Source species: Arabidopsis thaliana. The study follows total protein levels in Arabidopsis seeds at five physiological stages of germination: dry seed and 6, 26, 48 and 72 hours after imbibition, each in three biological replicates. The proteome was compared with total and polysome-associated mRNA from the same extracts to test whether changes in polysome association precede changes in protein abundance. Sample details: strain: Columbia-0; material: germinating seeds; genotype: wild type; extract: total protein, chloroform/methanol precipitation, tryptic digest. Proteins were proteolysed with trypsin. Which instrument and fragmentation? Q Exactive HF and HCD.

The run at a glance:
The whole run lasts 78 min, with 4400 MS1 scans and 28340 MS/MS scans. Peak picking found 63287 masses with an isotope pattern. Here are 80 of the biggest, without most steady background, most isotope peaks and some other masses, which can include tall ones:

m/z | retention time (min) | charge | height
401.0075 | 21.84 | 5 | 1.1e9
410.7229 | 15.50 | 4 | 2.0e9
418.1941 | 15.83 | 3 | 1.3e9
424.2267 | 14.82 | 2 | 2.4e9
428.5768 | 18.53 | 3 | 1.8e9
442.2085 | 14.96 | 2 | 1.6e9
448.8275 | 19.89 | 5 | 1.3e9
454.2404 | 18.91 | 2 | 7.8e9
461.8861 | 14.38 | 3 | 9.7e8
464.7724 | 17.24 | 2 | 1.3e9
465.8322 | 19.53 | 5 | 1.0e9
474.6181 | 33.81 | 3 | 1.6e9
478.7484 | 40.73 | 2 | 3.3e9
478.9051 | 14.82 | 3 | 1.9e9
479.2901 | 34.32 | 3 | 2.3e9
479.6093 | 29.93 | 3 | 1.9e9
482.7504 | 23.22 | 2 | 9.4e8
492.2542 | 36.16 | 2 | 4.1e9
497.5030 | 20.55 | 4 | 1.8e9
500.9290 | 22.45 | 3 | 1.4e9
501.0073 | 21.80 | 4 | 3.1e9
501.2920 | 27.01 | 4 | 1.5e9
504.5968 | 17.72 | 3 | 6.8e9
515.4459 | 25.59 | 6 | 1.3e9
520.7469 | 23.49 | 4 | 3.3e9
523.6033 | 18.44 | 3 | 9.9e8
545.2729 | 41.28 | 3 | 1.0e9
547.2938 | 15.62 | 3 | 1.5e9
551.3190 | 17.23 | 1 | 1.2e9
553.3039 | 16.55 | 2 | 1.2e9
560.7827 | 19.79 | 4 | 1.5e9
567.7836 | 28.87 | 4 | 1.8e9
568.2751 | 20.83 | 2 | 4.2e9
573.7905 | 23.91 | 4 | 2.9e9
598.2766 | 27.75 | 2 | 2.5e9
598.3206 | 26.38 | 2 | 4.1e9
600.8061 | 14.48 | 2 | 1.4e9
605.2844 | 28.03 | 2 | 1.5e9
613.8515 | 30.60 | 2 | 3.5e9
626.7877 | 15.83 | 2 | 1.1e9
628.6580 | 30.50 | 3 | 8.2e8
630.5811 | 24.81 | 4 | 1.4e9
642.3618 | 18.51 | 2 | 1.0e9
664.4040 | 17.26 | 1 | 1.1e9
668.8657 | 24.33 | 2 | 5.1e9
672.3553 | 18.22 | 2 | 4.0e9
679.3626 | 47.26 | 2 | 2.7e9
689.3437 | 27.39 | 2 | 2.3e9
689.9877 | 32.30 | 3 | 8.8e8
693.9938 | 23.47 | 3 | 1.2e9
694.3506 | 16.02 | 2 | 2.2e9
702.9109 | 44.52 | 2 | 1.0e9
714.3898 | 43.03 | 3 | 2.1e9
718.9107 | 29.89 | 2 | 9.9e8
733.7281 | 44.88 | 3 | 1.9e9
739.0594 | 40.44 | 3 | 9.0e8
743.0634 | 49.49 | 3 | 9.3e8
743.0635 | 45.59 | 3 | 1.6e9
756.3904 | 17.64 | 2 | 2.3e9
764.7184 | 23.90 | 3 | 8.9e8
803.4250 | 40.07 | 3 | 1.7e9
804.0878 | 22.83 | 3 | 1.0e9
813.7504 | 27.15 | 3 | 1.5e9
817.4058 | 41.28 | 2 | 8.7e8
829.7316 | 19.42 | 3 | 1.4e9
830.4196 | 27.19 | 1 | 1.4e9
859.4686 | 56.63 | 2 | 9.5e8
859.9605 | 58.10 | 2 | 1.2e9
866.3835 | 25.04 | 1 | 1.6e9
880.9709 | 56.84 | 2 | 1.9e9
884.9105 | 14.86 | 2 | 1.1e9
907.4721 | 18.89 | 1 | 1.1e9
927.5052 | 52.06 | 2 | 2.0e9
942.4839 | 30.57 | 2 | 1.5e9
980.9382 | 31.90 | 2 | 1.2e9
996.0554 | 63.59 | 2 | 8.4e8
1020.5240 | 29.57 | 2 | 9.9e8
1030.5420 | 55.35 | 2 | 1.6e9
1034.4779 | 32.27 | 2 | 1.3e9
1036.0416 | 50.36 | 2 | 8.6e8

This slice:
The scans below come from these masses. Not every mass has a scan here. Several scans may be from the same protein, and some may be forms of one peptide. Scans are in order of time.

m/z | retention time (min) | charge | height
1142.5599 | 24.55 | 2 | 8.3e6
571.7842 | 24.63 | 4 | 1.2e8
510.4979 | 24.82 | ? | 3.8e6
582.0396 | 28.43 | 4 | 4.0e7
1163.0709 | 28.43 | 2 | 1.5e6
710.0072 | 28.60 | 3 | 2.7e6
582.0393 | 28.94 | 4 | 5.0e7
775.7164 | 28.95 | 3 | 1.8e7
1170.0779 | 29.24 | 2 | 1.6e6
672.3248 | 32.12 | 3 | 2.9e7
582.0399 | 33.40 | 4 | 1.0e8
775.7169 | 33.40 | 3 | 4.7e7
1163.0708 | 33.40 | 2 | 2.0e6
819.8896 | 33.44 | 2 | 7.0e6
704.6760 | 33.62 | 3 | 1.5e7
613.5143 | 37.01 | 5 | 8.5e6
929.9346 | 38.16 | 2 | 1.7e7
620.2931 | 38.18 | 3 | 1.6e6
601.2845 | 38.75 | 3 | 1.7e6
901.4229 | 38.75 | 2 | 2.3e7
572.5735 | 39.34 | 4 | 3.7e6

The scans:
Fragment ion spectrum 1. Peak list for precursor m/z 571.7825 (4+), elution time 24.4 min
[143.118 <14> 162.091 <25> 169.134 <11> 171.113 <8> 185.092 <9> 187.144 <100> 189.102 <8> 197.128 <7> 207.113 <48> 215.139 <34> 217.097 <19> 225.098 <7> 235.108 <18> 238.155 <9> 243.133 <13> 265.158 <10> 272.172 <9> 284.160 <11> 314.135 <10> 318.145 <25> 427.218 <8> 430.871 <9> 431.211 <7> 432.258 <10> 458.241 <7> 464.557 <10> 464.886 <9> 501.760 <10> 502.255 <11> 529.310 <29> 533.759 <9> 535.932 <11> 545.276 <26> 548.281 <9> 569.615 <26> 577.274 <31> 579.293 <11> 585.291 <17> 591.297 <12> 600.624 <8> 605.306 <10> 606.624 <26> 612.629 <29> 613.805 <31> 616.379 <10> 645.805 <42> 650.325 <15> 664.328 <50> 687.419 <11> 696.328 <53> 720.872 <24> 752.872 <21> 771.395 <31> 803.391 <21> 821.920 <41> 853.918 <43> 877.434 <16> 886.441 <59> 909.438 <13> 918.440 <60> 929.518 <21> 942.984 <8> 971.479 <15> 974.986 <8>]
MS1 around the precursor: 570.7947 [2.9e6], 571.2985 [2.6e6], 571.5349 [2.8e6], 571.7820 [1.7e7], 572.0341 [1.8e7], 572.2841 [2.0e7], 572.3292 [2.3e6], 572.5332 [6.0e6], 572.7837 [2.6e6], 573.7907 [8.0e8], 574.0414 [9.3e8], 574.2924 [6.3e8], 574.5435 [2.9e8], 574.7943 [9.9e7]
Candidate: FSTIETTLTHSSPM[+15.9949]SYGRPR
Conf.: 0.99
Protein: 12S seed storage protein CRB (CRB, P15456)
Interpreted peaks:
m/z 187.144: internal-TI-CO
m/z 918.440: y16²⁺
m/z 886.441: y16-CH4SO²⁺
m/z 696.328: y12²⁺
m/z 664.328: y12-CH4SO²⁺
m/z 207.113: a2
m/z 853.918: y15²⁺
m/z 645.805: y11²⁺
m/z 821.920: y15-CH4SO²⁺
m/z 215.139: internal-TI
m/z 771.395: y14-CH4SO²⁺
m/z 613.805: y11-CH4SO²⁺
m/z 577.274: y10²⁺
m/z 612.629: y16³⁺
m/z 569.615: y15³⁺
m/z 545.276: y10-CH4SO²⁺
m/z 318.145: b3-H2O
m/z 720.872: y13-CH4SO²⁺
m/z 803.391: y14²⁺
m/z 752.872: y13²⁺
m/z 217.097: b2-H2O
m/z 235.108: b2
m/z 650.325: y17³⁺
m/z 243.133: internal-IE
m/z 909.438: y16-H2O²⁺
m/z 502.255: y13³⁺
m/z 535.932: y14³⁺
m/z 501.760: y9-CH4SO²⁺
m/z 464.557: y12³⁺
m/z 272.172: y2
m/z 533.759: y9²⁺
m/z 430.871: y11³⁺
m/z 185.092: internal-SP
m/z 942.984: y17-CH4SO²⁺
m/z 974.986: y17²⁺
m/z 197.128: internal-TI-H2O
m/z 431.211: internal-STIE
m/z 225.098: internal-HS

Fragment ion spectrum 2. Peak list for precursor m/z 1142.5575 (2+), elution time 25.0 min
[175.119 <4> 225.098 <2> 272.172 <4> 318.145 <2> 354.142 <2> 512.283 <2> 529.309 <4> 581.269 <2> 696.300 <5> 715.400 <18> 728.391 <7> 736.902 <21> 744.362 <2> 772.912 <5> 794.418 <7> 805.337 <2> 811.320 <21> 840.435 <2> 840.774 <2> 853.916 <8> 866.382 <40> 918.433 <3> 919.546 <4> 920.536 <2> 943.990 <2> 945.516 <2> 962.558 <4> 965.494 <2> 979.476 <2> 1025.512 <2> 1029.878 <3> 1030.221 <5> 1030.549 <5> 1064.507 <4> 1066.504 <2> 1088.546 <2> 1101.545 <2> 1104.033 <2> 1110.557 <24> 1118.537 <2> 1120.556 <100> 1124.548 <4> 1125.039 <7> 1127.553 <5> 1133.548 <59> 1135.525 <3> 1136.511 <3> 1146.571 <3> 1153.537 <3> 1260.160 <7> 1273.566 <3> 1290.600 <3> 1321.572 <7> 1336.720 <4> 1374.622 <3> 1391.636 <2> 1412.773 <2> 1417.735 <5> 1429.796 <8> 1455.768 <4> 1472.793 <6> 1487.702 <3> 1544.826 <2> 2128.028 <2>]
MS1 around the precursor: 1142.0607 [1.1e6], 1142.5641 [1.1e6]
The same neutral mass as scan 1, in a different charge state. The peaks in common include scan 1's y2, y15²⁺ and y16²⁺.
Candidate: FSTIETTLTHSSPM[+15.9949]SYGRPR
Conf.: 0.99
Protein: 12S seed storage protein CRB (CRB, P15456)
Interpreted peaks:
m/z 1133.548: p-H2O²⁺
m/z 1110.557: p-CH4SO²⁺
m/z 853.916: y15²⁺
m/z 272.172: y2
m/z 175.119: y1
m/z 1135.525: y10-H2O
m/z 1487.702: y13-NH3
m/z 1153.537: y10
m/z 1290.600: y11
m/z 1273.566: y11-NH3
m/z 1136.511: y10-NH3
m/z 1374.622: y12-NH3
m/z 918.433: y16²⁺
m/z 979.476: y8
m/z 318.145: b3-H2O
m/z 1391.636: y12
m/z 1066.504: y9
m/z 1025.512: y18²⁺
m/z 744.362: y13-NH3²⁺

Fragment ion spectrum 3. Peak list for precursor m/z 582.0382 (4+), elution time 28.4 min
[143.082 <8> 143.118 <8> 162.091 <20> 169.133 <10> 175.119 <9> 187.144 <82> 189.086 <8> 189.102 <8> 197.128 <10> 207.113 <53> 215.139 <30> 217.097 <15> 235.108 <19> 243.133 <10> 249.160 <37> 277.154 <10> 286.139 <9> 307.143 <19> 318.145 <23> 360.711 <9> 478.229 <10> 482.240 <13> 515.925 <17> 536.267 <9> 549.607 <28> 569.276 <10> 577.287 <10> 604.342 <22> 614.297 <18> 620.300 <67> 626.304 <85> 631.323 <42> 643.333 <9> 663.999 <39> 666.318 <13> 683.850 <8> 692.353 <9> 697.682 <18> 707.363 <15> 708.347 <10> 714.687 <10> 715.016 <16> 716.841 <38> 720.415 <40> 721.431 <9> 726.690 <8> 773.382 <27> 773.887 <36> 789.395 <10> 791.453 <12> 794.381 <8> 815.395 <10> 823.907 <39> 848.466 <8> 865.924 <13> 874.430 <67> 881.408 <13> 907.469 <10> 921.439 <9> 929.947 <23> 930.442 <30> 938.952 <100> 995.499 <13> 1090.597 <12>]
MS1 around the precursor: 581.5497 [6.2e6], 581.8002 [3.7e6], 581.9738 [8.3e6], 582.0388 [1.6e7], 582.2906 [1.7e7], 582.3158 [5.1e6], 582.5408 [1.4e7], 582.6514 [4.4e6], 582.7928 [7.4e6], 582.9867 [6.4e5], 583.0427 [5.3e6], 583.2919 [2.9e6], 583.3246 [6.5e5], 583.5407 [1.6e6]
Relative to scan 1, this peptide measures about 41.02 Da heavier. Recurring here: that scan's b2. Moved by the same mass, divided by the ion's charge: that scan's y11²⁺ to 666.318, y12²⁺ to 716.841, y12³⁺ to 478.229, y13²⁺ to 773.382, y13³⁺ to 515.925.
Candidate: FSTIETTLTH[+57.0215]SSPMSYGRPR
Conf.: 0.90
Protein: 12S seed storage protein CRB (CRB, P15456)
Interpreted peaks:
m/z 938.952: y16²⁺
m/z 626.304: y16³⁺
m/z 187.144: internal-TI-CO
m/z 874.430: y15²⁺
m/z 207.113: a2
m/z 663.999: y17³⁺
m/z 823.907: y14²⁺
m/z 716.841: y12²⁺
m/z 773.887: y13²⁺ isotope
m/z 215.139: internal-TI
m/z 930.442: y16-NH3²⁺
m/z 549.607: y14³⁺
m/z 773.382: y13²⁺
m/z 929.947: y16-H2O²⁺
m/z 318.145: b3-H2O
m/z 235.108: b2
m/z 697.682: y18³⁺
m/z 515.925: y13³⁺
m/z 217.097: b2-H2O
m/z 666.318: y11²⁺
m/z 995.499: y17²⁺
m/z 865.924: y15-NH3²⁺
m/z 482.240: y8²⁺
m/z 243.133: internal-IE
m/z 569.276: y10²⁺
m/z 478.229: y12³⁺
m/z 815.395: y14-NH3²⁺
m/z 197.128: internal-TI-H2O
m/z 175.119: y1
m/z 189.086: internal-ST
m/z 726.690: y19³⁺

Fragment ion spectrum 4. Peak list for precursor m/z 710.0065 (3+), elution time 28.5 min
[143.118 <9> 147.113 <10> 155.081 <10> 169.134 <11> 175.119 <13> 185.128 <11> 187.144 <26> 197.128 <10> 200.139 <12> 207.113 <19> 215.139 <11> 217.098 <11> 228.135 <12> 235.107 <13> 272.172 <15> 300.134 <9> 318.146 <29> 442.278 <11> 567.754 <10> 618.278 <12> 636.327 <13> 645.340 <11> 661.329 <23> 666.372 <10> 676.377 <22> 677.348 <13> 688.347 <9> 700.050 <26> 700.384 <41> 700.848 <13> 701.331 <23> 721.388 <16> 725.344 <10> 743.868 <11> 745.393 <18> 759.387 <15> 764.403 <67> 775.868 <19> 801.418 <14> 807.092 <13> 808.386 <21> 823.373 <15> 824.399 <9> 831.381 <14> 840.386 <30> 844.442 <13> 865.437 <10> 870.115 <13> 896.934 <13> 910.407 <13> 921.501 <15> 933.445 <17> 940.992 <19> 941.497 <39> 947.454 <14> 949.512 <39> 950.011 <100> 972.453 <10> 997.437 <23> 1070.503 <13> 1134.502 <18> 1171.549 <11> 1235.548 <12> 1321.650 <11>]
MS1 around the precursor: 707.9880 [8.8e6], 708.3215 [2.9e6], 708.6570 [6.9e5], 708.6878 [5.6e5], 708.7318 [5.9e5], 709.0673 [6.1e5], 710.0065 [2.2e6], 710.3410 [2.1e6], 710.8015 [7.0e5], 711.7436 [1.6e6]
Against scan 2, the neutral mass is about 156.10 Da lighter. Moved by the same mass: scan 2's y8 to 823.373 (y7 here), y9 to 910.407 (y8 here), y10 to 997.437 (y9 here), y11 to 1134.502 (y10 here), y12 to 1235.548 (y11 here).
Candidate: FSTIETTLTHSSPM[+15.9949]SYGRP
Conf.: 0.98
Protein: 12S seed storage protein CRB (CRB, P15456)
Interpreted peaks:
m/z 840.386: y15²⁺
m/z 318.146: b3-H2O
m/z 997.437: y9
m/z 808.386: y15-CH4SO²⁺
m/z 207.113: a2
m/z 775.868: y14²⁺
m/z 1134.502: y10
m/z 933.445: y9-CH4SO
m/z 823.373: y7
m/z 272.172: y2
m/z 831.381: y15-H2O²⁺
m/z 947.454: y17²⁺
m/z 896.934: y16²⁺
m/z 235.107: b2
m/z 1070.503: y10-CH4SO
m/z 910.407: y8
m/z 618.278: y11²⁺
m/z 1235.548: y11
m/z 1171.549: y11-CH4SO
m/z 743.868: y14-CH4SO²⁺
m/z 217.098: b2-H2O
m/z 567.754: y10²⁺
m/z 725.344: y13²⁺

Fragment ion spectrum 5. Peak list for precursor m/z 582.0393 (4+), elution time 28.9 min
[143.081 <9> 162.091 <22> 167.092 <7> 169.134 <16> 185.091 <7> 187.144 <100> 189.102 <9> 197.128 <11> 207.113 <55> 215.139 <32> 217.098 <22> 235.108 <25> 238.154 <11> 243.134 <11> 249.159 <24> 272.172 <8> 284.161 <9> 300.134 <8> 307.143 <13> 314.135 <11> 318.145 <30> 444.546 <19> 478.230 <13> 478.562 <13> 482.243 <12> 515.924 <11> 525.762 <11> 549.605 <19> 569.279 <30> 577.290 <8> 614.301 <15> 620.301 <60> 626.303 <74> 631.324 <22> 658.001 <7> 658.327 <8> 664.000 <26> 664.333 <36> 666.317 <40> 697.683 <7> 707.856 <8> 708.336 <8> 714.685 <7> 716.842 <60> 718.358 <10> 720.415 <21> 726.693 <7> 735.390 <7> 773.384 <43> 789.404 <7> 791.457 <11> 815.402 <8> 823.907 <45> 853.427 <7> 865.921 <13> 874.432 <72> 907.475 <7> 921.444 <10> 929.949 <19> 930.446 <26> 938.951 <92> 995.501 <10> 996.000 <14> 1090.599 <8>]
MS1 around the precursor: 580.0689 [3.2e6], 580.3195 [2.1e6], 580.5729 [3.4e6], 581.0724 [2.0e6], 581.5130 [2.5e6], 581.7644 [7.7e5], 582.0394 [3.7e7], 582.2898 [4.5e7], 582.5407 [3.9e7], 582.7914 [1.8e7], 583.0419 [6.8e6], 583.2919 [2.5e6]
Same precursor as scan 3. Shared peaks include that scan's y14³⁺, y15²⁺, y16²⁺, y16³⁺, y17²⁺, y17³⁺, y18³⁺ and y19³⁺.
Candidate: FSTIETTLTH[+57.0215]SSPMSYGRPR
Conf.: 0.90
Protein: 12S seed storage protein CRB (CRB, P15456)
Interpreted peaks:
m/z 187.144: internal-TI-CO
m/z 938.951: y16²⁺
m/z 626.303: y16³⁺
m/z 874.432: y15²⁺
m/z 716.842: y12²⁺
m/z 207.113: a2
m/z 823.907: y14²⁺
m/z 773.384: y13²⁺
m/z 666.317: y11²⁺
m/z 664.333: y17³⁺ isotope
m/z 215.139: internal-TI
m/z 569.279: y10²⁺
m/z 318.145: b3-H2O
m/z 930.446: y16-NH3²⁺
m/z 664.000: y17³⁺
m/z 235.108: b2
m/z 217.098: b2-H2O
m/z 444.546: y11³⁺
m/z 549.605: y14³⁺
m/z 929.949: y16-H2O²⁺
m/z 996.000: y17²⁺ isotope
m/z 478.562: y12³⁺ isotope
m/z 865.921: y15-NH3²⁺
m/z 478.230: y12³⁺
m/z 482.243: y8²⁺
m/z 515.924: y13³⁺
m/z 243.134: internal-IE
m/z 525.762: y9²⁺
m/z 197.128: internal-TI-H2O
m/z 718.358: y6-NH3
m/z 995.501: y17²⁺
m/z 272.172: y2
m/z 815.402: y14-NH3²⁺
m/z 185.091: internal-SP
m/z 697.683: y18³⁺
m/z 735.390: y6
m/z 726.693: y19³⁺

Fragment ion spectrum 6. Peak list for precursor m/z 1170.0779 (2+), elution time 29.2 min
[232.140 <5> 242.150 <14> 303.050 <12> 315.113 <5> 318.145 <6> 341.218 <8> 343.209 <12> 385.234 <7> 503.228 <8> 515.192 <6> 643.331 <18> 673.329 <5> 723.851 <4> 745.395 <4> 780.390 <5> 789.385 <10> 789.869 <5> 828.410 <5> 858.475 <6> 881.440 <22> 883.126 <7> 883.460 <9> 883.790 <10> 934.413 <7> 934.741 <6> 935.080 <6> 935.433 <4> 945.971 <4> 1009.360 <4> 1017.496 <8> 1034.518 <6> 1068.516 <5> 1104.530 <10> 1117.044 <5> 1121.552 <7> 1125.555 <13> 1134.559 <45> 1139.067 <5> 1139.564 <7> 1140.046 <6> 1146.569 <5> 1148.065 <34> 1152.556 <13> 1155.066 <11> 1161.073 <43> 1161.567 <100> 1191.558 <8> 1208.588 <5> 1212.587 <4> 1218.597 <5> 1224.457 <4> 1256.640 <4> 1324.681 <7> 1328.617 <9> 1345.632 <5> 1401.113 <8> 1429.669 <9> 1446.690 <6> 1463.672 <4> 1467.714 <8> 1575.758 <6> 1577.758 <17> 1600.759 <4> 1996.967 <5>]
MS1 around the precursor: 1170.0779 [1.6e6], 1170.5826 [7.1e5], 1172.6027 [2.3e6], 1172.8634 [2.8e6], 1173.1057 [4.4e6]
Relative to scan 5, this peptide measures about 14.01 Da heavier. Shifted by that mass, divided by the ion's charge: that scan's y11²⁺ to 673.329 (y12²⁺ here), y12²⁺ to 723.851 (y13²⁺ here), y15²⁺ to 881.440 (y16²⁺ here), y16²⁺ to 945.971 (y17²⁺ here).
Candidate: FSTIETTLTHSSPMSYGRPRA
Conf.: 0.99
Protein: 12S seed storage protein CRB (CRB, P15456)
Interpreted peaks:
m/z 1161.567: p-NH3²⁺
m/z 1161.073: p-H2O²⁺
m/z 881.440: y16²⁺
m/z 1125.555: b20²⁺
m/z 343.209: y3
m/z 1104.530: y10-NH3
m/z 1429.669: y13-NH3
m/z 1328.617: y12-NH3
m/z 1191.558: y11-NH3
m/z 1017.496: y9-NH3
m/z 1121.552: y10
m/z 318.145: b3-H2O
m/z 1034.518: y9
m/z 1446.690: y13
m/z 1345.632: y12
m/z 1208.588: y11
m/z 673.329: y12²⁺
m/z 1218.597: b11
m/z 780.390: b7
m/z 1996.967: b18
m/z 1117.044: b20-NH3²⁺
m/z 723.851: y13²⁺
m/z 945.971: y17²⁺

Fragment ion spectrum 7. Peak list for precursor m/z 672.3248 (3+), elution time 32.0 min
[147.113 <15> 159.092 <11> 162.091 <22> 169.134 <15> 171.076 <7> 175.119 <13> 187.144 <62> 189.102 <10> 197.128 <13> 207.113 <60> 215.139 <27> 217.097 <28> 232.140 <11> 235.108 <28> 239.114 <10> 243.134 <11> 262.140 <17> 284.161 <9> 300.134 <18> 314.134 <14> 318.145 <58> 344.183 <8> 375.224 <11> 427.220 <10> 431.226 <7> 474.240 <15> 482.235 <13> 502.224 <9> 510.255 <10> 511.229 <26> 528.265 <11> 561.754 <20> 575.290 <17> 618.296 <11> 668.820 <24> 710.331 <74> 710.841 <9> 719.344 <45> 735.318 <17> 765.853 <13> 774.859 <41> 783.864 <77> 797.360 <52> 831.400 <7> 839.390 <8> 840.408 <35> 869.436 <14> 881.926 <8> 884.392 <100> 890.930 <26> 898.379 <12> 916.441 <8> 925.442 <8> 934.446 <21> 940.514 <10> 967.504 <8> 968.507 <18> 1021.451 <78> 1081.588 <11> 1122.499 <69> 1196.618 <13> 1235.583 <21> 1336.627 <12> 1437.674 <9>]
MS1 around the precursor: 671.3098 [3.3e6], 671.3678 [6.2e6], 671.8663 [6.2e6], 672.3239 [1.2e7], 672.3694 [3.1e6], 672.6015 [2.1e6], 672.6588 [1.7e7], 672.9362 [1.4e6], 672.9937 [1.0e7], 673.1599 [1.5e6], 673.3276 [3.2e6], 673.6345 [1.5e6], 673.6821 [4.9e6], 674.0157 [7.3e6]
Compared with scan 3, this peptide measures about 310.17 Da lighter. Shared peaks include that scan's b2 and y1. Moved by the same mass, divided by the ion's charge: that scan's y11²⁺ to 511.229 (y9²⁺ here), y12²⁺ to 561.754 (y10²⁺ here), y13²⁺ to 618.296 (y11²⁺ here), y14²⁺ to 668.820 (y12²⁺ here), y15²⁺ to 719.344 (y13²⁺ here).
Candidate: FSTIETTLTHSSPMSYGR
Conf.: 0.99
Protein: 12S seed storage protein CRB (CRB, P15456)
Interpreted peaks:
m/z 884.392: y8
m/z 1021.451: y9
m/z 783.864: y14²⁺
m/z 710.331: y6
m/z 1122.499: y10
m/z 187.144: internal-TI-CO
m/z 207.113: a2
m/z 318.145: b3-H2O
m/z 797.360: y7
m/z 719.344: y13²⁺
m/z 774.859: y14-H2O²⁺
m/z 840.408: y15²⁺
m/z 235.108: b2
m/z 217.097: b2-H2O
m/z 215.139: internal-TI
m/z 890.930: y16²⁺
m/z 511.229: y9²⁺
m/z 668.820: y12²⁺
m/z 1235.583: y11
m/z 934.446: y17²⁺
m/z 561.754: y10²⁺
m/z 197.128: internal-TI-H2O
m/z 482.235: y4
m/z 175.119: y1
m/z 1336.627: y12
m/z 232.140: y2
m/z 243.134: internal-IE
m/z 618.296: y11²⁺
m/z 239.114: internal-TH
m/z 1437.674: y13
m/z 502.224: y9-H2O²⁺
m/z 881.926: y16-H2O²⁺
m/z 344.183: internal-TIE
m/z 925.442: y17-H2O²⁺
m/z 831.400: y15-H2O²⁺
m/z 431.226: b4-H2O

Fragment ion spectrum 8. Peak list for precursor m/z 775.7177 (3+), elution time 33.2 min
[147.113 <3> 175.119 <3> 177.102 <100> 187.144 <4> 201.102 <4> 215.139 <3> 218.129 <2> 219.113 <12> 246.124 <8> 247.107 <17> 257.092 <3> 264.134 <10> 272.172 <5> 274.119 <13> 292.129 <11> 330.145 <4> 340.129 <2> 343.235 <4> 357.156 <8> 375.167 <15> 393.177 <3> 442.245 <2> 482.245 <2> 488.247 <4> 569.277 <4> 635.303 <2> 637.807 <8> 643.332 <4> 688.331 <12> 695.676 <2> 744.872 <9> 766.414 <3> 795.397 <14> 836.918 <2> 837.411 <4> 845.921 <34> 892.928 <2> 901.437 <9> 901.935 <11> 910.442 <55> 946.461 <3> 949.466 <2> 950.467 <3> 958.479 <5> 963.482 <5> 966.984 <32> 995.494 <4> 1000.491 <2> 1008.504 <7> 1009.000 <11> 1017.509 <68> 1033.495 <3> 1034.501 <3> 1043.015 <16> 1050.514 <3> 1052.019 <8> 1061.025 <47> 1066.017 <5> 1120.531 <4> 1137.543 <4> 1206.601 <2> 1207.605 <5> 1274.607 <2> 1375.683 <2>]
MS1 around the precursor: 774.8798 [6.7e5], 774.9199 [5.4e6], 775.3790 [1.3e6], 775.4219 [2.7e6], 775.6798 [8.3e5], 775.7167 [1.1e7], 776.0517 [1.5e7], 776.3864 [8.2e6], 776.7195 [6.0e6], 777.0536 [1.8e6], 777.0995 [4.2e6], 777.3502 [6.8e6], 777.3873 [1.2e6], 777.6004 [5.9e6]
The same neutral mass as scan 5, in a different charge state, but 4 min later. A modification may sit on another residue here, which would move the fragments between the two sites. The peaks in common include scan 5's y2, y8²⁺ and y10²⁺.
Candidate: [+57.0215]-FSTIETTLTHSSPMSYGRPR
Conf.: 0.85
Not ruled out: something unlisted, 0.15
Protein: 12S seed storage protein CRB (CRB, P15456)
Interpreted peaks:
m/z 177.102: a1
m/z 1017.509: y18²⁺
m/z 910.442: y16²⁺
m/z 1061.025: y19²⁺
m/z 845.921: y15²⁺
m/z 966.984: y17²⁺
m/z 375.167: b3-H2O
m/z 795.397: y14²⁺
m/z 274.119: b2-H2O
m/z 688.331: y12²⁺
m/z 901.935: y16-NH3²⁺
m/z 292.129: b2
m/z 1009.000: y18-NH3²⁺
m/z 264.134: a2
m/z 901.437: y16-H2O²⁺
m/z 744.872: y13²⁺
m/z 1052.019: y19-H2O²⁺
m/z 637.807: y11²⁺
m/z 1008.504: y18-H2O²⁺
m/z 272.172: y2
m/z 958.479: y17-NH3²⁺
m/z 963.482: y8
m/z 1120.531: y10-NH3
m/z 488.247: b4-H2O
m/z 187.144: internal-TI-CO
m/z 1137.543: y10
m/z 569.277: y10²⁺
m/z 175.119: y1
m/z 946.461: y8-NH3
m/z 1034.501: y9-NH3 isotope
m/z 393.177: b3
m/z 1033.495: y9-NH3
m/z 215.139: internal-TI
m/z 1050.514: y9
m/z 836.918: y15-H2O²⁺
m/z 635.303: b5
m/z 482.245: y8²⁺
m/z 1274.607: y11

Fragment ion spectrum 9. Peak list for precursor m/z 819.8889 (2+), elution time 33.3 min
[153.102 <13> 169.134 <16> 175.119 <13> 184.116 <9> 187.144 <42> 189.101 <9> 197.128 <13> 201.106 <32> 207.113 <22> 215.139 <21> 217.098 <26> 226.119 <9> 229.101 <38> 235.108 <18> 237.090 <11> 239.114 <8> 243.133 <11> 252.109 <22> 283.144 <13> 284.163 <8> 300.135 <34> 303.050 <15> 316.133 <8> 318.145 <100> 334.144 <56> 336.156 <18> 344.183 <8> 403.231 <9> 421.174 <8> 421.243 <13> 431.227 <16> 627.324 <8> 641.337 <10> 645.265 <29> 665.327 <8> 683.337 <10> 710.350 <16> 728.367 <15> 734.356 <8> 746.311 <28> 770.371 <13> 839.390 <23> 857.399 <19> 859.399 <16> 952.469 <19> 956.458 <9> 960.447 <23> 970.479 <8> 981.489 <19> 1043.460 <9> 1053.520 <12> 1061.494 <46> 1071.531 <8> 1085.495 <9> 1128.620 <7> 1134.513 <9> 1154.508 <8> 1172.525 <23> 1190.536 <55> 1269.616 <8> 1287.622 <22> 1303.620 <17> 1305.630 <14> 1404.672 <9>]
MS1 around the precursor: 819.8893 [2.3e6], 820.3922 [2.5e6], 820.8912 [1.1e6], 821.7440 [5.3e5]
Compared with scan 7, the neutral mass is about 376.19 Da lighter. Recurring here: that scan's b2. Shifted by that mass: that scan's y6 to 334.144 (y3 here), y7 to 421.174 (y4 here), y9 to 645.265 (y6 here), y10 to 746.311 (y7 here), y11 to 859.399 (y8 here).
Candidate: FSTIETTLTHSSPMS
Conf.: 0.99
Protein: 12S seed storage protein CRB (CRB, P15456)
Interpreted peaks:
m/z 318.145: b3-H2O
m/z 334.144: y3
m/z 1190.536: y11
m/z 1061.494: y10
m/z 187.144: internal-TI-CO
m/z 229.101: internal-PM
m/z 201.106: internal-PM-CO
m/z 645.265: y6
m/z 746.311: y7
m/z 217.098: b2-H2O
m/z 960.447: y9
m/z 1172.525: y11-H2O
m/z 1287.622: b12-H2O
m/z 207.113: a2
m/z 215.139: internal-TI
m/z 336.156: b3
m/z 235.108: b2
m/z 1303.620: y12
m/z 859.399: y8
m/z 431.227: b4-H2O
m/z 1305.630: b12
m/z 197.128: internal-TI-H2O
m/z 243.133: internal-IE
m/z 237.090: y2
m/z 1404.672: y13
m/z 239.114: internal-TH
m/z 421.174: y4
m/z 316.133: y3-H2O
m/z 344.183: internal-TIE

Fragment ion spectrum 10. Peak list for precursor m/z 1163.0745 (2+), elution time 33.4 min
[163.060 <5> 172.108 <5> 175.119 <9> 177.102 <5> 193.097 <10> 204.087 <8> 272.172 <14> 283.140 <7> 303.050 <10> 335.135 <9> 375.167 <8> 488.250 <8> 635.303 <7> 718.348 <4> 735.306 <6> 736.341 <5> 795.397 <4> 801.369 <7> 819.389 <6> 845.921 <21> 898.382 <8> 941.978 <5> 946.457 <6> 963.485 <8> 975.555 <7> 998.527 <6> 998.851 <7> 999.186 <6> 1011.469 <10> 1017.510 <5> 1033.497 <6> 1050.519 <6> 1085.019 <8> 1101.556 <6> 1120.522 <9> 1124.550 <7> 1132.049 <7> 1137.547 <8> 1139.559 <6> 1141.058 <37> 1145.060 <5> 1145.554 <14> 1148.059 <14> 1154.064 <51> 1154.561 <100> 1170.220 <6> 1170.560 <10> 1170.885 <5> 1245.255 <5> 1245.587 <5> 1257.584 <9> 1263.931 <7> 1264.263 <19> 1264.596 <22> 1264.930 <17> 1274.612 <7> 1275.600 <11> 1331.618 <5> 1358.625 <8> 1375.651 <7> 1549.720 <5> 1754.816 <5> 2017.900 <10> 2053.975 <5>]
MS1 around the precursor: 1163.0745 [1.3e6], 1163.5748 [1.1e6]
The same neutral mass as scan 8, at another charge and at about the same time. Shared peaks include that scan's y2, y8, y9, y10, y11, y14²⁺, y15²⁺ and y18²⁺.
Candidate: [+57.0215]-FSTIETTLTHSSPMSYGRPR
Conf.: 0.65
Not ruled out: something unlisted, 0.35
Protein: 12S seed storage protein CRB (CRB, P15456), if the peptide is right
Interpreted peaks:
m/z 1154.561: p-NH3²⁺
m/z 1154.064: p-H2O²⁺
m/z 845.921: y15²⁺
m/z 272.172: y2
m/z 1120.522: y10-NH3
m/z 1257.584: y11-NH3
m/z 175.119: y1
m/z 1137.547: y10
m/z 375.167: b3-H2O
m/z 1358.625: y12-NH3
m/z 488.250: b4-H2O
m/z 963.485: y8
m/z 635.303: b5
m/z 1274.612: y11
m/z 1375.651: y12
m/z 819.389: b7-H2O
m/z 1050.519: y9
m/z 1033.497: y9-NH3
m/z 946.457: y8-NH3
m/z 177.102: a1
m/z 2053.975: b18
m/z 1017.510: y18²⁺
m/z 795.397: y14²⁺
m/z 718.348: b6-H2O

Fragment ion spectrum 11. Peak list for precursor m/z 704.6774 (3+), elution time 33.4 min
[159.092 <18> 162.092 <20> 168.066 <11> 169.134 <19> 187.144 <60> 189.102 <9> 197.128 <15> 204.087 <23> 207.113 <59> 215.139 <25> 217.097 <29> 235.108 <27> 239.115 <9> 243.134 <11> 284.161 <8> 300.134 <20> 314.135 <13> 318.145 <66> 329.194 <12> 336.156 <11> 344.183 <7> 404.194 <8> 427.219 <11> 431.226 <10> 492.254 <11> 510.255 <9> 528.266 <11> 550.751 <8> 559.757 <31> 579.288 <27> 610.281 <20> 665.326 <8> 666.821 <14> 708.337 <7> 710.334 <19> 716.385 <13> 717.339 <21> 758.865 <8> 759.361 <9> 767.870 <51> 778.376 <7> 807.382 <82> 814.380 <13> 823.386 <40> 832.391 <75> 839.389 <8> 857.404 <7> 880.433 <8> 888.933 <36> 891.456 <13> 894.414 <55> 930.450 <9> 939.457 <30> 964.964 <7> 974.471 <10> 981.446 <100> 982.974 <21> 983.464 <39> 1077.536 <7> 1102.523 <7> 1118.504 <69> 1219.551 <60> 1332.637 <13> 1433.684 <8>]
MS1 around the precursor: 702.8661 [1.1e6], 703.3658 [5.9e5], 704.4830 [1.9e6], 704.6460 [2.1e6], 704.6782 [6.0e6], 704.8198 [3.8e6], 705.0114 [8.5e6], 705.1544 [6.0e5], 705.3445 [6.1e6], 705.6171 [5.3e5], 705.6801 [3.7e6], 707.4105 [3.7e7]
Compared with scan 4, the neutral mass is about 15.99 Da lighter. Recurring here: scan 4's b2. Shifted by that mass, divided by the ion's charge: scan 4's y7 to 807.382, y8 to 894.414, y9 to 981.446, y10 to 1118.504, y10²⁺ to 559.757.
Candidate: FSTIETTLTHSSPMSYGRP
Conf.: 0.99
Protein: 12S seed storage protein CRB (CRB, P15456)
Interpreted peaks:
m/z 981.446: y9
m/z 807.382: y7
m/z 832.391: y15²⁺
m/z 1118.504: y10
m/z 318.145: b3-H2O
m/z 187.144: internal-TI-CO
m/z 1219.551: y11
m/z 207.113: a2
m/z 894.414: y8
m/z 767.870: y14²⁺
m/z 823.386: y15-H2O²⁺
m/z 888.933: y16²⁺
m/z 559.757: y10²⁺
m/z 939.457: y17²⁺
m/z 217.097: b2-H2O
m/z 579.288: y5
m/z 235.108: b2
m/z 215.139: internal-TI
m/z 717.339: y13²⁺
m/z 982.974: y18²⁺
m/z 610.281: y11²⁺
m/z 710.334: y6
m/z 197.128: internal-TI-H2O
m/z 666.821: y12²⁺
m/z 1332.637: y12
m/z 329.194: y3
m/z 492.254: y4
m/z 336.156: b3
m/z 243.134: internal-IE
m/z 431.226: b4-H2O
m/z 930.450: y17-H2O²⁺
m/z 239.115: internal-TH
m/z 759.361: y14-NH3²⁺
m/z 758.865: y14-H2O²⁺
m/z 550.751: y10-H2O²⁺
m/z 404.194: y7²⁺
m/z 1433.684: y13
m/z 344.183: internal-TIE
m/z 708.337: y13-H2O²⁺

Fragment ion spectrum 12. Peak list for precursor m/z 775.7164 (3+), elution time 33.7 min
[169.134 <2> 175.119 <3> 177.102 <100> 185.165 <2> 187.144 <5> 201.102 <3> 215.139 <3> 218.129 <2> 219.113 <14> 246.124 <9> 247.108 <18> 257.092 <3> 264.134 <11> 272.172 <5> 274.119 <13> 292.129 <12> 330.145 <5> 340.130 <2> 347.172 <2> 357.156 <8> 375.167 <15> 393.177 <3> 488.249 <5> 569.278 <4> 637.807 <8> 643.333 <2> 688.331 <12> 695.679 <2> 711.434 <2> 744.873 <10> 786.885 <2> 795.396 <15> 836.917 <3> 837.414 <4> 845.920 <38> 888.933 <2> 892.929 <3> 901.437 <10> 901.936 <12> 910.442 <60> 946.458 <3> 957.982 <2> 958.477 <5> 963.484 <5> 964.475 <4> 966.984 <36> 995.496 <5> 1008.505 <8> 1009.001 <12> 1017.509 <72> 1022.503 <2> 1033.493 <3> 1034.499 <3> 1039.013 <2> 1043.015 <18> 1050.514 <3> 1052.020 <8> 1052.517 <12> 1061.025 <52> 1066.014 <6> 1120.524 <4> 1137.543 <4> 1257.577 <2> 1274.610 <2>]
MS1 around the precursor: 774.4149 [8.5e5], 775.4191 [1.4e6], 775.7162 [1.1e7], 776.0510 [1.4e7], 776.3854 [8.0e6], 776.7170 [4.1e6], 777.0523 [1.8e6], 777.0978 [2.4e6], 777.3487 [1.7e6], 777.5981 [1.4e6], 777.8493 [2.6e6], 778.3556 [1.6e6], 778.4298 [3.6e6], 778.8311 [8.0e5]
Same precursor as scan 8. Shared peaks include that scan's y12²⁺, y13²⁺, y14²⁺, y15²⁺, y16²⁺, y17²⁺, y18²⁺ and y19²⁺.
Candidate: [+57.0215]-FSTIETTLTHSSPMSYGRPR
Conf.: 0.85
Not ruled out: something unlisted, 0.15
Protein: 12S seed storage protein CRB (CRB, P15456)
Interpreted peaks:
m/z 177.102: a1
m/z 1017.509: y18²⁺
m/z 910.442: y16²⁺
m/z 1061.025: y19²⁺
m/z 845.920: y15²⁺
m/z 966.984: y17²⁺
m/z 375.167: b3-H2O
m/z 795.396: y14²⁺
m/z 274.119: b2-H2O
m/z 1009.001: y18-NH3²⁺
m/z 688.331: y12²⁺
m/z 901.936: y16-NH3²⁺
m/z 1052.517: y19-NH3²⁺
m/z 292.129: b2
m/z 264.134: a2
m/z 744.873: y13²⁺
m/z 901.437: y16-H2O²⁺
m/z 637.807: y11²⁺
m/z 1008.505: y18-H2O²⁺
m/z 1052.020: y19-H2O²⁺
m/z 187.144: internal-TI-CO
m/z 488.249: b4-H2O
m/z 272.172: y2
m/z 958.477: y17-NH3²⁺
m/z 963.484: y8
m/z 837.414: y15-H2O²⁺ isotope
m/z 1137.543: y10
m/z 1120.524: y10-NH3
m/z 569.278: y10²⁺
m/z 946.458: y8-NH3
m/z 175.119: y1
m/z 1034.499: y9-NH3 isotope
m/z 1050.514: y9
m/z 215.139: internal-TI
m/z 836.917: y15-H2O²⁺
m/z 393.177: b3
m/z 1033.493: y9-NH3
m/z 1274.610: y11
m/z 1257.577: y11-NH3
m/z 957.982: y17-H2O²⁺

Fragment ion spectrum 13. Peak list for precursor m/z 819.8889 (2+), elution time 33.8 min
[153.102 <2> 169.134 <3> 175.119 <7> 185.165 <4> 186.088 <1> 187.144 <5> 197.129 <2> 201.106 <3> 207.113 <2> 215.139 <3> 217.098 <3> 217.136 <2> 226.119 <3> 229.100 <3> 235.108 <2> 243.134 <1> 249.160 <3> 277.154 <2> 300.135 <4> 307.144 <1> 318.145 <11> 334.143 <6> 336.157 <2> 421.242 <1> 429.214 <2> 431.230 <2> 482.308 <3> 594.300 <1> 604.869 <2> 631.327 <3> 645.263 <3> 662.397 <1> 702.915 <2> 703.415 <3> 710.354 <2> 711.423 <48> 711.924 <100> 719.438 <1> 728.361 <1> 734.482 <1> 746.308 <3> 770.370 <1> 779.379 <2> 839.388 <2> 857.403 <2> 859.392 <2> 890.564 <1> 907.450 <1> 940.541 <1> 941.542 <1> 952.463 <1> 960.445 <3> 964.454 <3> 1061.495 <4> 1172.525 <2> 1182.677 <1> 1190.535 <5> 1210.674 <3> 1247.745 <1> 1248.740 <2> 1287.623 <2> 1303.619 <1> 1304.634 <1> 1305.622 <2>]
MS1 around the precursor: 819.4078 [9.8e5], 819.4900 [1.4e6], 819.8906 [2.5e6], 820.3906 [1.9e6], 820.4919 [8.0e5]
The same precursor as scan 9. The peaks in common include scan 9's y3, y6, y7, y8, y9, y10, y11 and y12.
Candidate: FSTIETTLTHSSPMS
Conf.: 0.99
Protein: 12S seed storage protein CRB (CRB, P15456)
Interpreted peaks:
m/z 318.145: b3-H2O
m/z 334.143: y3
m/z 1190.535: y11
m/z 1061.495: y10
m/z 746.308: y7
m/z 645.263: y6
m/z 960.445: y9
m/z 217.098: b2-H2O
m/z 207.113: a2
m/z 1287.623: b12-H2O
m/z 336.157: b3
m/z 1172.525: y11-H2O
m/z 235.108: b2
m/z 1305.622: b12
m/z 859.392: y8
m/z 431.230: b4-H2O
m/z 1303.619: y12

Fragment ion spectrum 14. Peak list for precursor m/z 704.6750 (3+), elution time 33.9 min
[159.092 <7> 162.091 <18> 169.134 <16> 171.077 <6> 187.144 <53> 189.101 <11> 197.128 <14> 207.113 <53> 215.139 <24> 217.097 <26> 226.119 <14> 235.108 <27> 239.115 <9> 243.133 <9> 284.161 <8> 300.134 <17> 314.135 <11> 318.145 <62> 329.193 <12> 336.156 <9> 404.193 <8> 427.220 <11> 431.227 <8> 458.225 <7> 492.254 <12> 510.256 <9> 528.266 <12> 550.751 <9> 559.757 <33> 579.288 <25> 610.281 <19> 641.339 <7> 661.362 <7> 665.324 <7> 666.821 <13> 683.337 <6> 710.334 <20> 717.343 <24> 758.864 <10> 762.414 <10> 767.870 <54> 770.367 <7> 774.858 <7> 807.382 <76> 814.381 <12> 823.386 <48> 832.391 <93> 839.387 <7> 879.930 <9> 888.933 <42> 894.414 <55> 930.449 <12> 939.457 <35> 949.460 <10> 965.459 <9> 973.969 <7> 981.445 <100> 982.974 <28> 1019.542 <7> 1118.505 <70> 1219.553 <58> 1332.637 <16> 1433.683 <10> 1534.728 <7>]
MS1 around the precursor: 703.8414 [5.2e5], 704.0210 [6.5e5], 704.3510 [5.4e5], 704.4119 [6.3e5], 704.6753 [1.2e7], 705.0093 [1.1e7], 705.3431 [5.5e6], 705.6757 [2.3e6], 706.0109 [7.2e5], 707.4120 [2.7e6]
The same precursor as scan 11. The peaks in common include that scan's y12²⁺, y13, y13²⁺, y14²⁺, y15²⁺, y16²⁺, y17²⁺ and y18²⁺.
Candidate: FSTIETTLTHSSPMSYGRP
Conf.: 0.99
Protein: 12S seed storage protein CRB (CRB, P15456)
Interpreted peaks:
m/z 981.445: y9
m/z 832.391: y15²⁺
m/z 807.382: y7
m/z 1118.505: y10
m/z 318.145: b3-H2O
m/z 1219.553: y11
m/z 894.414: y8
m/z 767.870: y14²⁺
m/z 207.113: a2
m/z 187.144: internal-TI-CO
m/z 823.386: y15-H2O²⁺
m/z 888.933: y16²⁺
m/z 939.457: y17²⁺
m/z 559.757: y10²⁺
m/z 982.974: y18²⁺
m/z 235.108: b2
m/z 217.097: b2-H2O
m/z 579.288: y5
m/z 215.139: internal-TI
m/z 717.343: y13²⁺
m/z 710.334: y6
m/z 610.281: y11²⁺
m/z 1332.637: y12
m/z 197.128: internal-TI-H2O
m/z 666.821: y12²⁺
m/z 492.254: y4
m/z 329.193: y3
m/z 930.449: y17-H2O²⁺
m/z 758.864: y14-H2O²⁺
m/z 1433.683: y13
m/z 243.133: internal-IE
m/z 550.751: y10-H2O²⁺
m/z 336.156: b3
m/z 879.930: y16-H2O²⁺
m/z 239.115: internal-TH
m/z 431.227: b4-H2O
m/z 404.193: y7²⁺
m/z 973.969: y18-H2O²⁺
m/z 1534.728: y14

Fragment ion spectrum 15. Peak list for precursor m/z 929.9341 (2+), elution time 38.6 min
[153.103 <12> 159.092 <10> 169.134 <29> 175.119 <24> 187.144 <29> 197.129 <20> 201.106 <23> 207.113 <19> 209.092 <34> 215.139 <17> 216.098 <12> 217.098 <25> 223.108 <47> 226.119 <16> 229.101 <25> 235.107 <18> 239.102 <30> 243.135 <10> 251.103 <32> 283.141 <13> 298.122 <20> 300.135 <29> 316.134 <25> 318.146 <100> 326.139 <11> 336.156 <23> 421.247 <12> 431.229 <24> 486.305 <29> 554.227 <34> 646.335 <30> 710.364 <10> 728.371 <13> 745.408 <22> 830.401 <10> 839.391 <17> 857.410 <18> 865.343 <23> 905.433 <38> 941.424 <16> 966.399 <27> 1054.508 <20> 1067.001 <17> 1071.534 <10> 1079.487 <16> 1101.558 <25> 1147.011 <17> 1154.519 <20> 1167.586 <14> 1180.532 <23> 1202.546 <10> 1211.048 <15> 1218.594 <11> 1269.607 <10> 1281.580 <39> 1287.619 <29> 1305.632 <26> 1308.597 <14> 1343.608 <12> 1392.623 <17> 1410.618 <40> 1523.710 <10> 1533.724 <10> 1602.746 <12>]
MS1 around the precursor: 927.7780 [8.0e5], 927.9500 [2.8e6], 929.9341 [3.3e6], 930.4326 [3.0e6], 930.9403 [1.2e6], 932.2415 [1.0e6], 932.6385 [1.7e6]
Relative to scan 7, the neutral mass is about 156.10 Da lighter. The peaks in common include that scan's b2. Moved by the same mass: scan 7's y4 to 326.139 (y3 here), y6 to 554.227 (y5 here), y9 to 865.343 (y8 here), y10 to 966.399 (y9 here), y11 to 1079.487 (y10 here).
Candidate: FSTIETTLTHSSPMSYG
Conf.: 0.99
Protein: 12S seed storage protein CRB (CRB, P15456)
Interpreted peaks:
m/z 318.146: b3-H2O
m/z 223.108: internal-SY-CO
m/z 1410.618: y13
m/z 1281.580: y12
m/z 554.227: y5
m/z 251.103: internal-SY
m/z 239.102: y2
m/z 187.144: internal-TI-CO
m/z 1287.619: b12-H2O
m/z 966.399: y9
m/z 1305.632: b12
m/z 217.098: b2-H2O
m/z 316.134: internal-SPM
m/z 229.101: internal-PM
m/z 431.229: b4-H2O
m/z 201.106: internal-PM-CO
m/z 1180.532: y11
m/z 865.343: y8
m/z 336.156: b3
m/z 197.129: internal-TI-H2O
m/z 298.122: internal-SPM-H2O
m/z 207.113: a2
m/z 235.107: b2
m/z 215.139: internal-TI
m/z 1392.623: y13-H2O
m/z 1079.487: y10
m/z 1602.746: b15-H2O
m/z 326.139: y3
m/z 1218.594: b11
m/z 1523.710: y14
m/z 1533.724: b14
m/z 243.135: internal-IE

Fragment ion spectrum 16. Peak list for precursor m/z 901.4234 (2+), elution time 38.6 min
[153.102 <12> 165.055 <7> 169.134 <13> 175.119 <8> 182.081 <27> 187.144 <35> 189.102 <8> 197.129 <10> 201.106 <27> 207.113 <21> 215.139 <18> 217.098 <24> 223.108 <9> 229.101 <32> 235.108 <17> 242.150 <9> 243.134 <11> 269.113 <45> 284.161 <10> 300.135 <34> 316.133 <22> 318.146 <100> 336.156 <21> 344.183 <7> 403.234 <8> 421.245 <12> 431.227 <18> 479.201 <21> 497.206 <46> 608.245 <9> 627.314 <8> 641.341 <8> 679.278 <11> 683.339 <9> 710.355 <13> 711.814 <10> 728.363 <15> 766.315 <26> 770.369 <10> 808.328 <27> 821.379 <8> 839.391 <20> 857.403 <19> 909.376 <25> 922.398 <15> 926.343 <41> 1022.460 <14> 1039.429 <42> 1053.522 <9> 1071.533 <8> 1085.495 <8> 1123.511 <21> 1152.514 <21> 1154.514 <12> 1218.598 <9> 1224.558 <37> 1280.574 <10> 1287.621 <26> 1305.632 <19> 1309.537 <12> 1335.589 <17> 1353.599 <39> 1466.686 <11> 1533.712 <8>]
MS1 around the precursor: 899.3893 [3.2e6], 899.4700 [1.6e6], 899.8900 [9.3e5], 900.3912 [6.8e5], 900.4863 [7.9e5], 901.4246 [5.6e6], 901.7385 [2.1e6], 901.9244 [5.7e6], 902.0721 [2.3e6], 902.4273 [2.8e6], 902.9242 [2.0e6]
Against scan 15, this peptide measures about 57.02 Da lighter. Recurring here: scan 15's b2, b3, b11, b12 and b14. Moved by the same mass: that scan's y2 to 182.081 (y1 here), y3 to 269.113 (y2 here), y5 to 497.206 (y4 here), y8 to 808.328 (y7 here), y9 to 909.376 (y8 here).
Candidate: FSTIETTLTHSSPMSY
Conf.: 0.99
Protein: 12S seed storage protein CRB (CRB, P15456)
Interpreted peaks:
m/z 318.146: b3-H2O
m/z 497.206: y4
m/z 269.113: y2
m/z 1353.599: y12
m/z 1224.558: y11
m/z 187.144: internal-TI-CO
m/z 229.101: internal-PM
m/z 182.081: y1
m/z 201.106: internal-PM-CO
m/z 808.328: y7
m/z 1287.621: b12-H2O
m/z 909.376: y8
m/z 217.098: b2-H2O
m/z 316.133: internal-SPM
m/z 1123.511: y10
m/z 207.113: a2
m/z 479.201: y4-H2O
m/z 336.156: b3
m/z 1305.632: b12
m/z 215.139: internal-TI
m/z 431.227: b4-H2O
m/z 235.108: b2
m/z 1335.589: y12-H2O
m/z 1022.460: y9
m/z 1466.686: y13
m/z 243.134: internal-IE
m/z 197.129: internal-TI-H2O
m/z 1218.598: b11
m/z 1533.712: b14
m/z 344.183: internal-TIE

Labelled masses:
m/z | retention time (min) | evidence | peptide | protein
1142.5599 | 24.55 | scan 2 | FSTIETTLTHSSPM[+15.9949]SYGRPR | CRB
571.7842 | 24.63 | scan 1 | FSTIETTLTHSSPM[+15.9949]SYGRPR | CRB
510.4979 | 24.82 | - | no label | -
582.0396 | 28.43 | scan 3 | FSTIETTLTH[+57.0215]SSPMSYGRPR | CRB
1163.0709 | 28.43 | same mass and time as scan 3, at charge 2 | FSTIETTLTH[+57.0215]SSPMSYGRPR | CRB
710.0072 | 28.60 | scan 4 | FSTIETTLTHSSPM[+15.9949]SYGRP | CRB
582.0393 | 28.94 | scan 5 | FSTIETTLTH[+57.0215]SSPMSYGRPR | CRB
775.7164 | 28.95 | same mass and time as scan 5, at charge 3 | FSTIETTLTH[+57.0215]SSPMSYGRPR | CRB
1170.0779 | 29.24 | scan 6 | FSTIETTLTHSSPMSYGRPRA | CRB
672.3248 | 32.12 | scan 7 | FSTIETTLTHSSPMSYGR | CRB
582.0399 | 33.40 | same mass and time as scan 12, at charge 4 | [+57.0215]-FSTIETTLTHSSPMSYGRPR | CRB
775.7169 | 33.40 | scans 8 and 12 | [+57.0215]-FSTIETTLTHSSPMSYGRPR | CRB
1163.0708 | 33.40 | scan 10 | [+57.0215]-FSTIETTLTHSSPMSYGRPR (uncertain) | CRB, if the peptide is right
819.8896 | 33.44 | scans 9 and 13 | FSTIETTLTHSSPMS | CRB
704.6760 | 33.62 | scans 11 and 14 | FSTIETTLTHSSPMSYGRP | CRB
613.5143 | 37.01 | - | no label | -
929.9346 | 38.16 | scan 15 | FSTIETTLTHSSPMSYG | CRB
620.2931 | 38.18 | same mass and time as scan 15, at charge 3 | FSTIETTLTHSSPMSYG | CRB
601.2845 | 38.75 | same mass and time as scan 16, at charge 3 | FSTIETTLTHSSPMSY | CRB
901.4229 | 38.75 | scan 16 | FSTIETTLTHSSPMSY | CRB
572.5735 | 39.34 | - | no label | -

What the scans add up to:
- Scans 1, 2, 3, 4, 5, 6, 7, 8, 9, 11, 12, 13, 14, 15 and 16: 7 peptides of 12S seed storage protein CRB (CRB, P15456). These scans cover residues 435-455 of its 455 residues. Scan 10 may belong here too.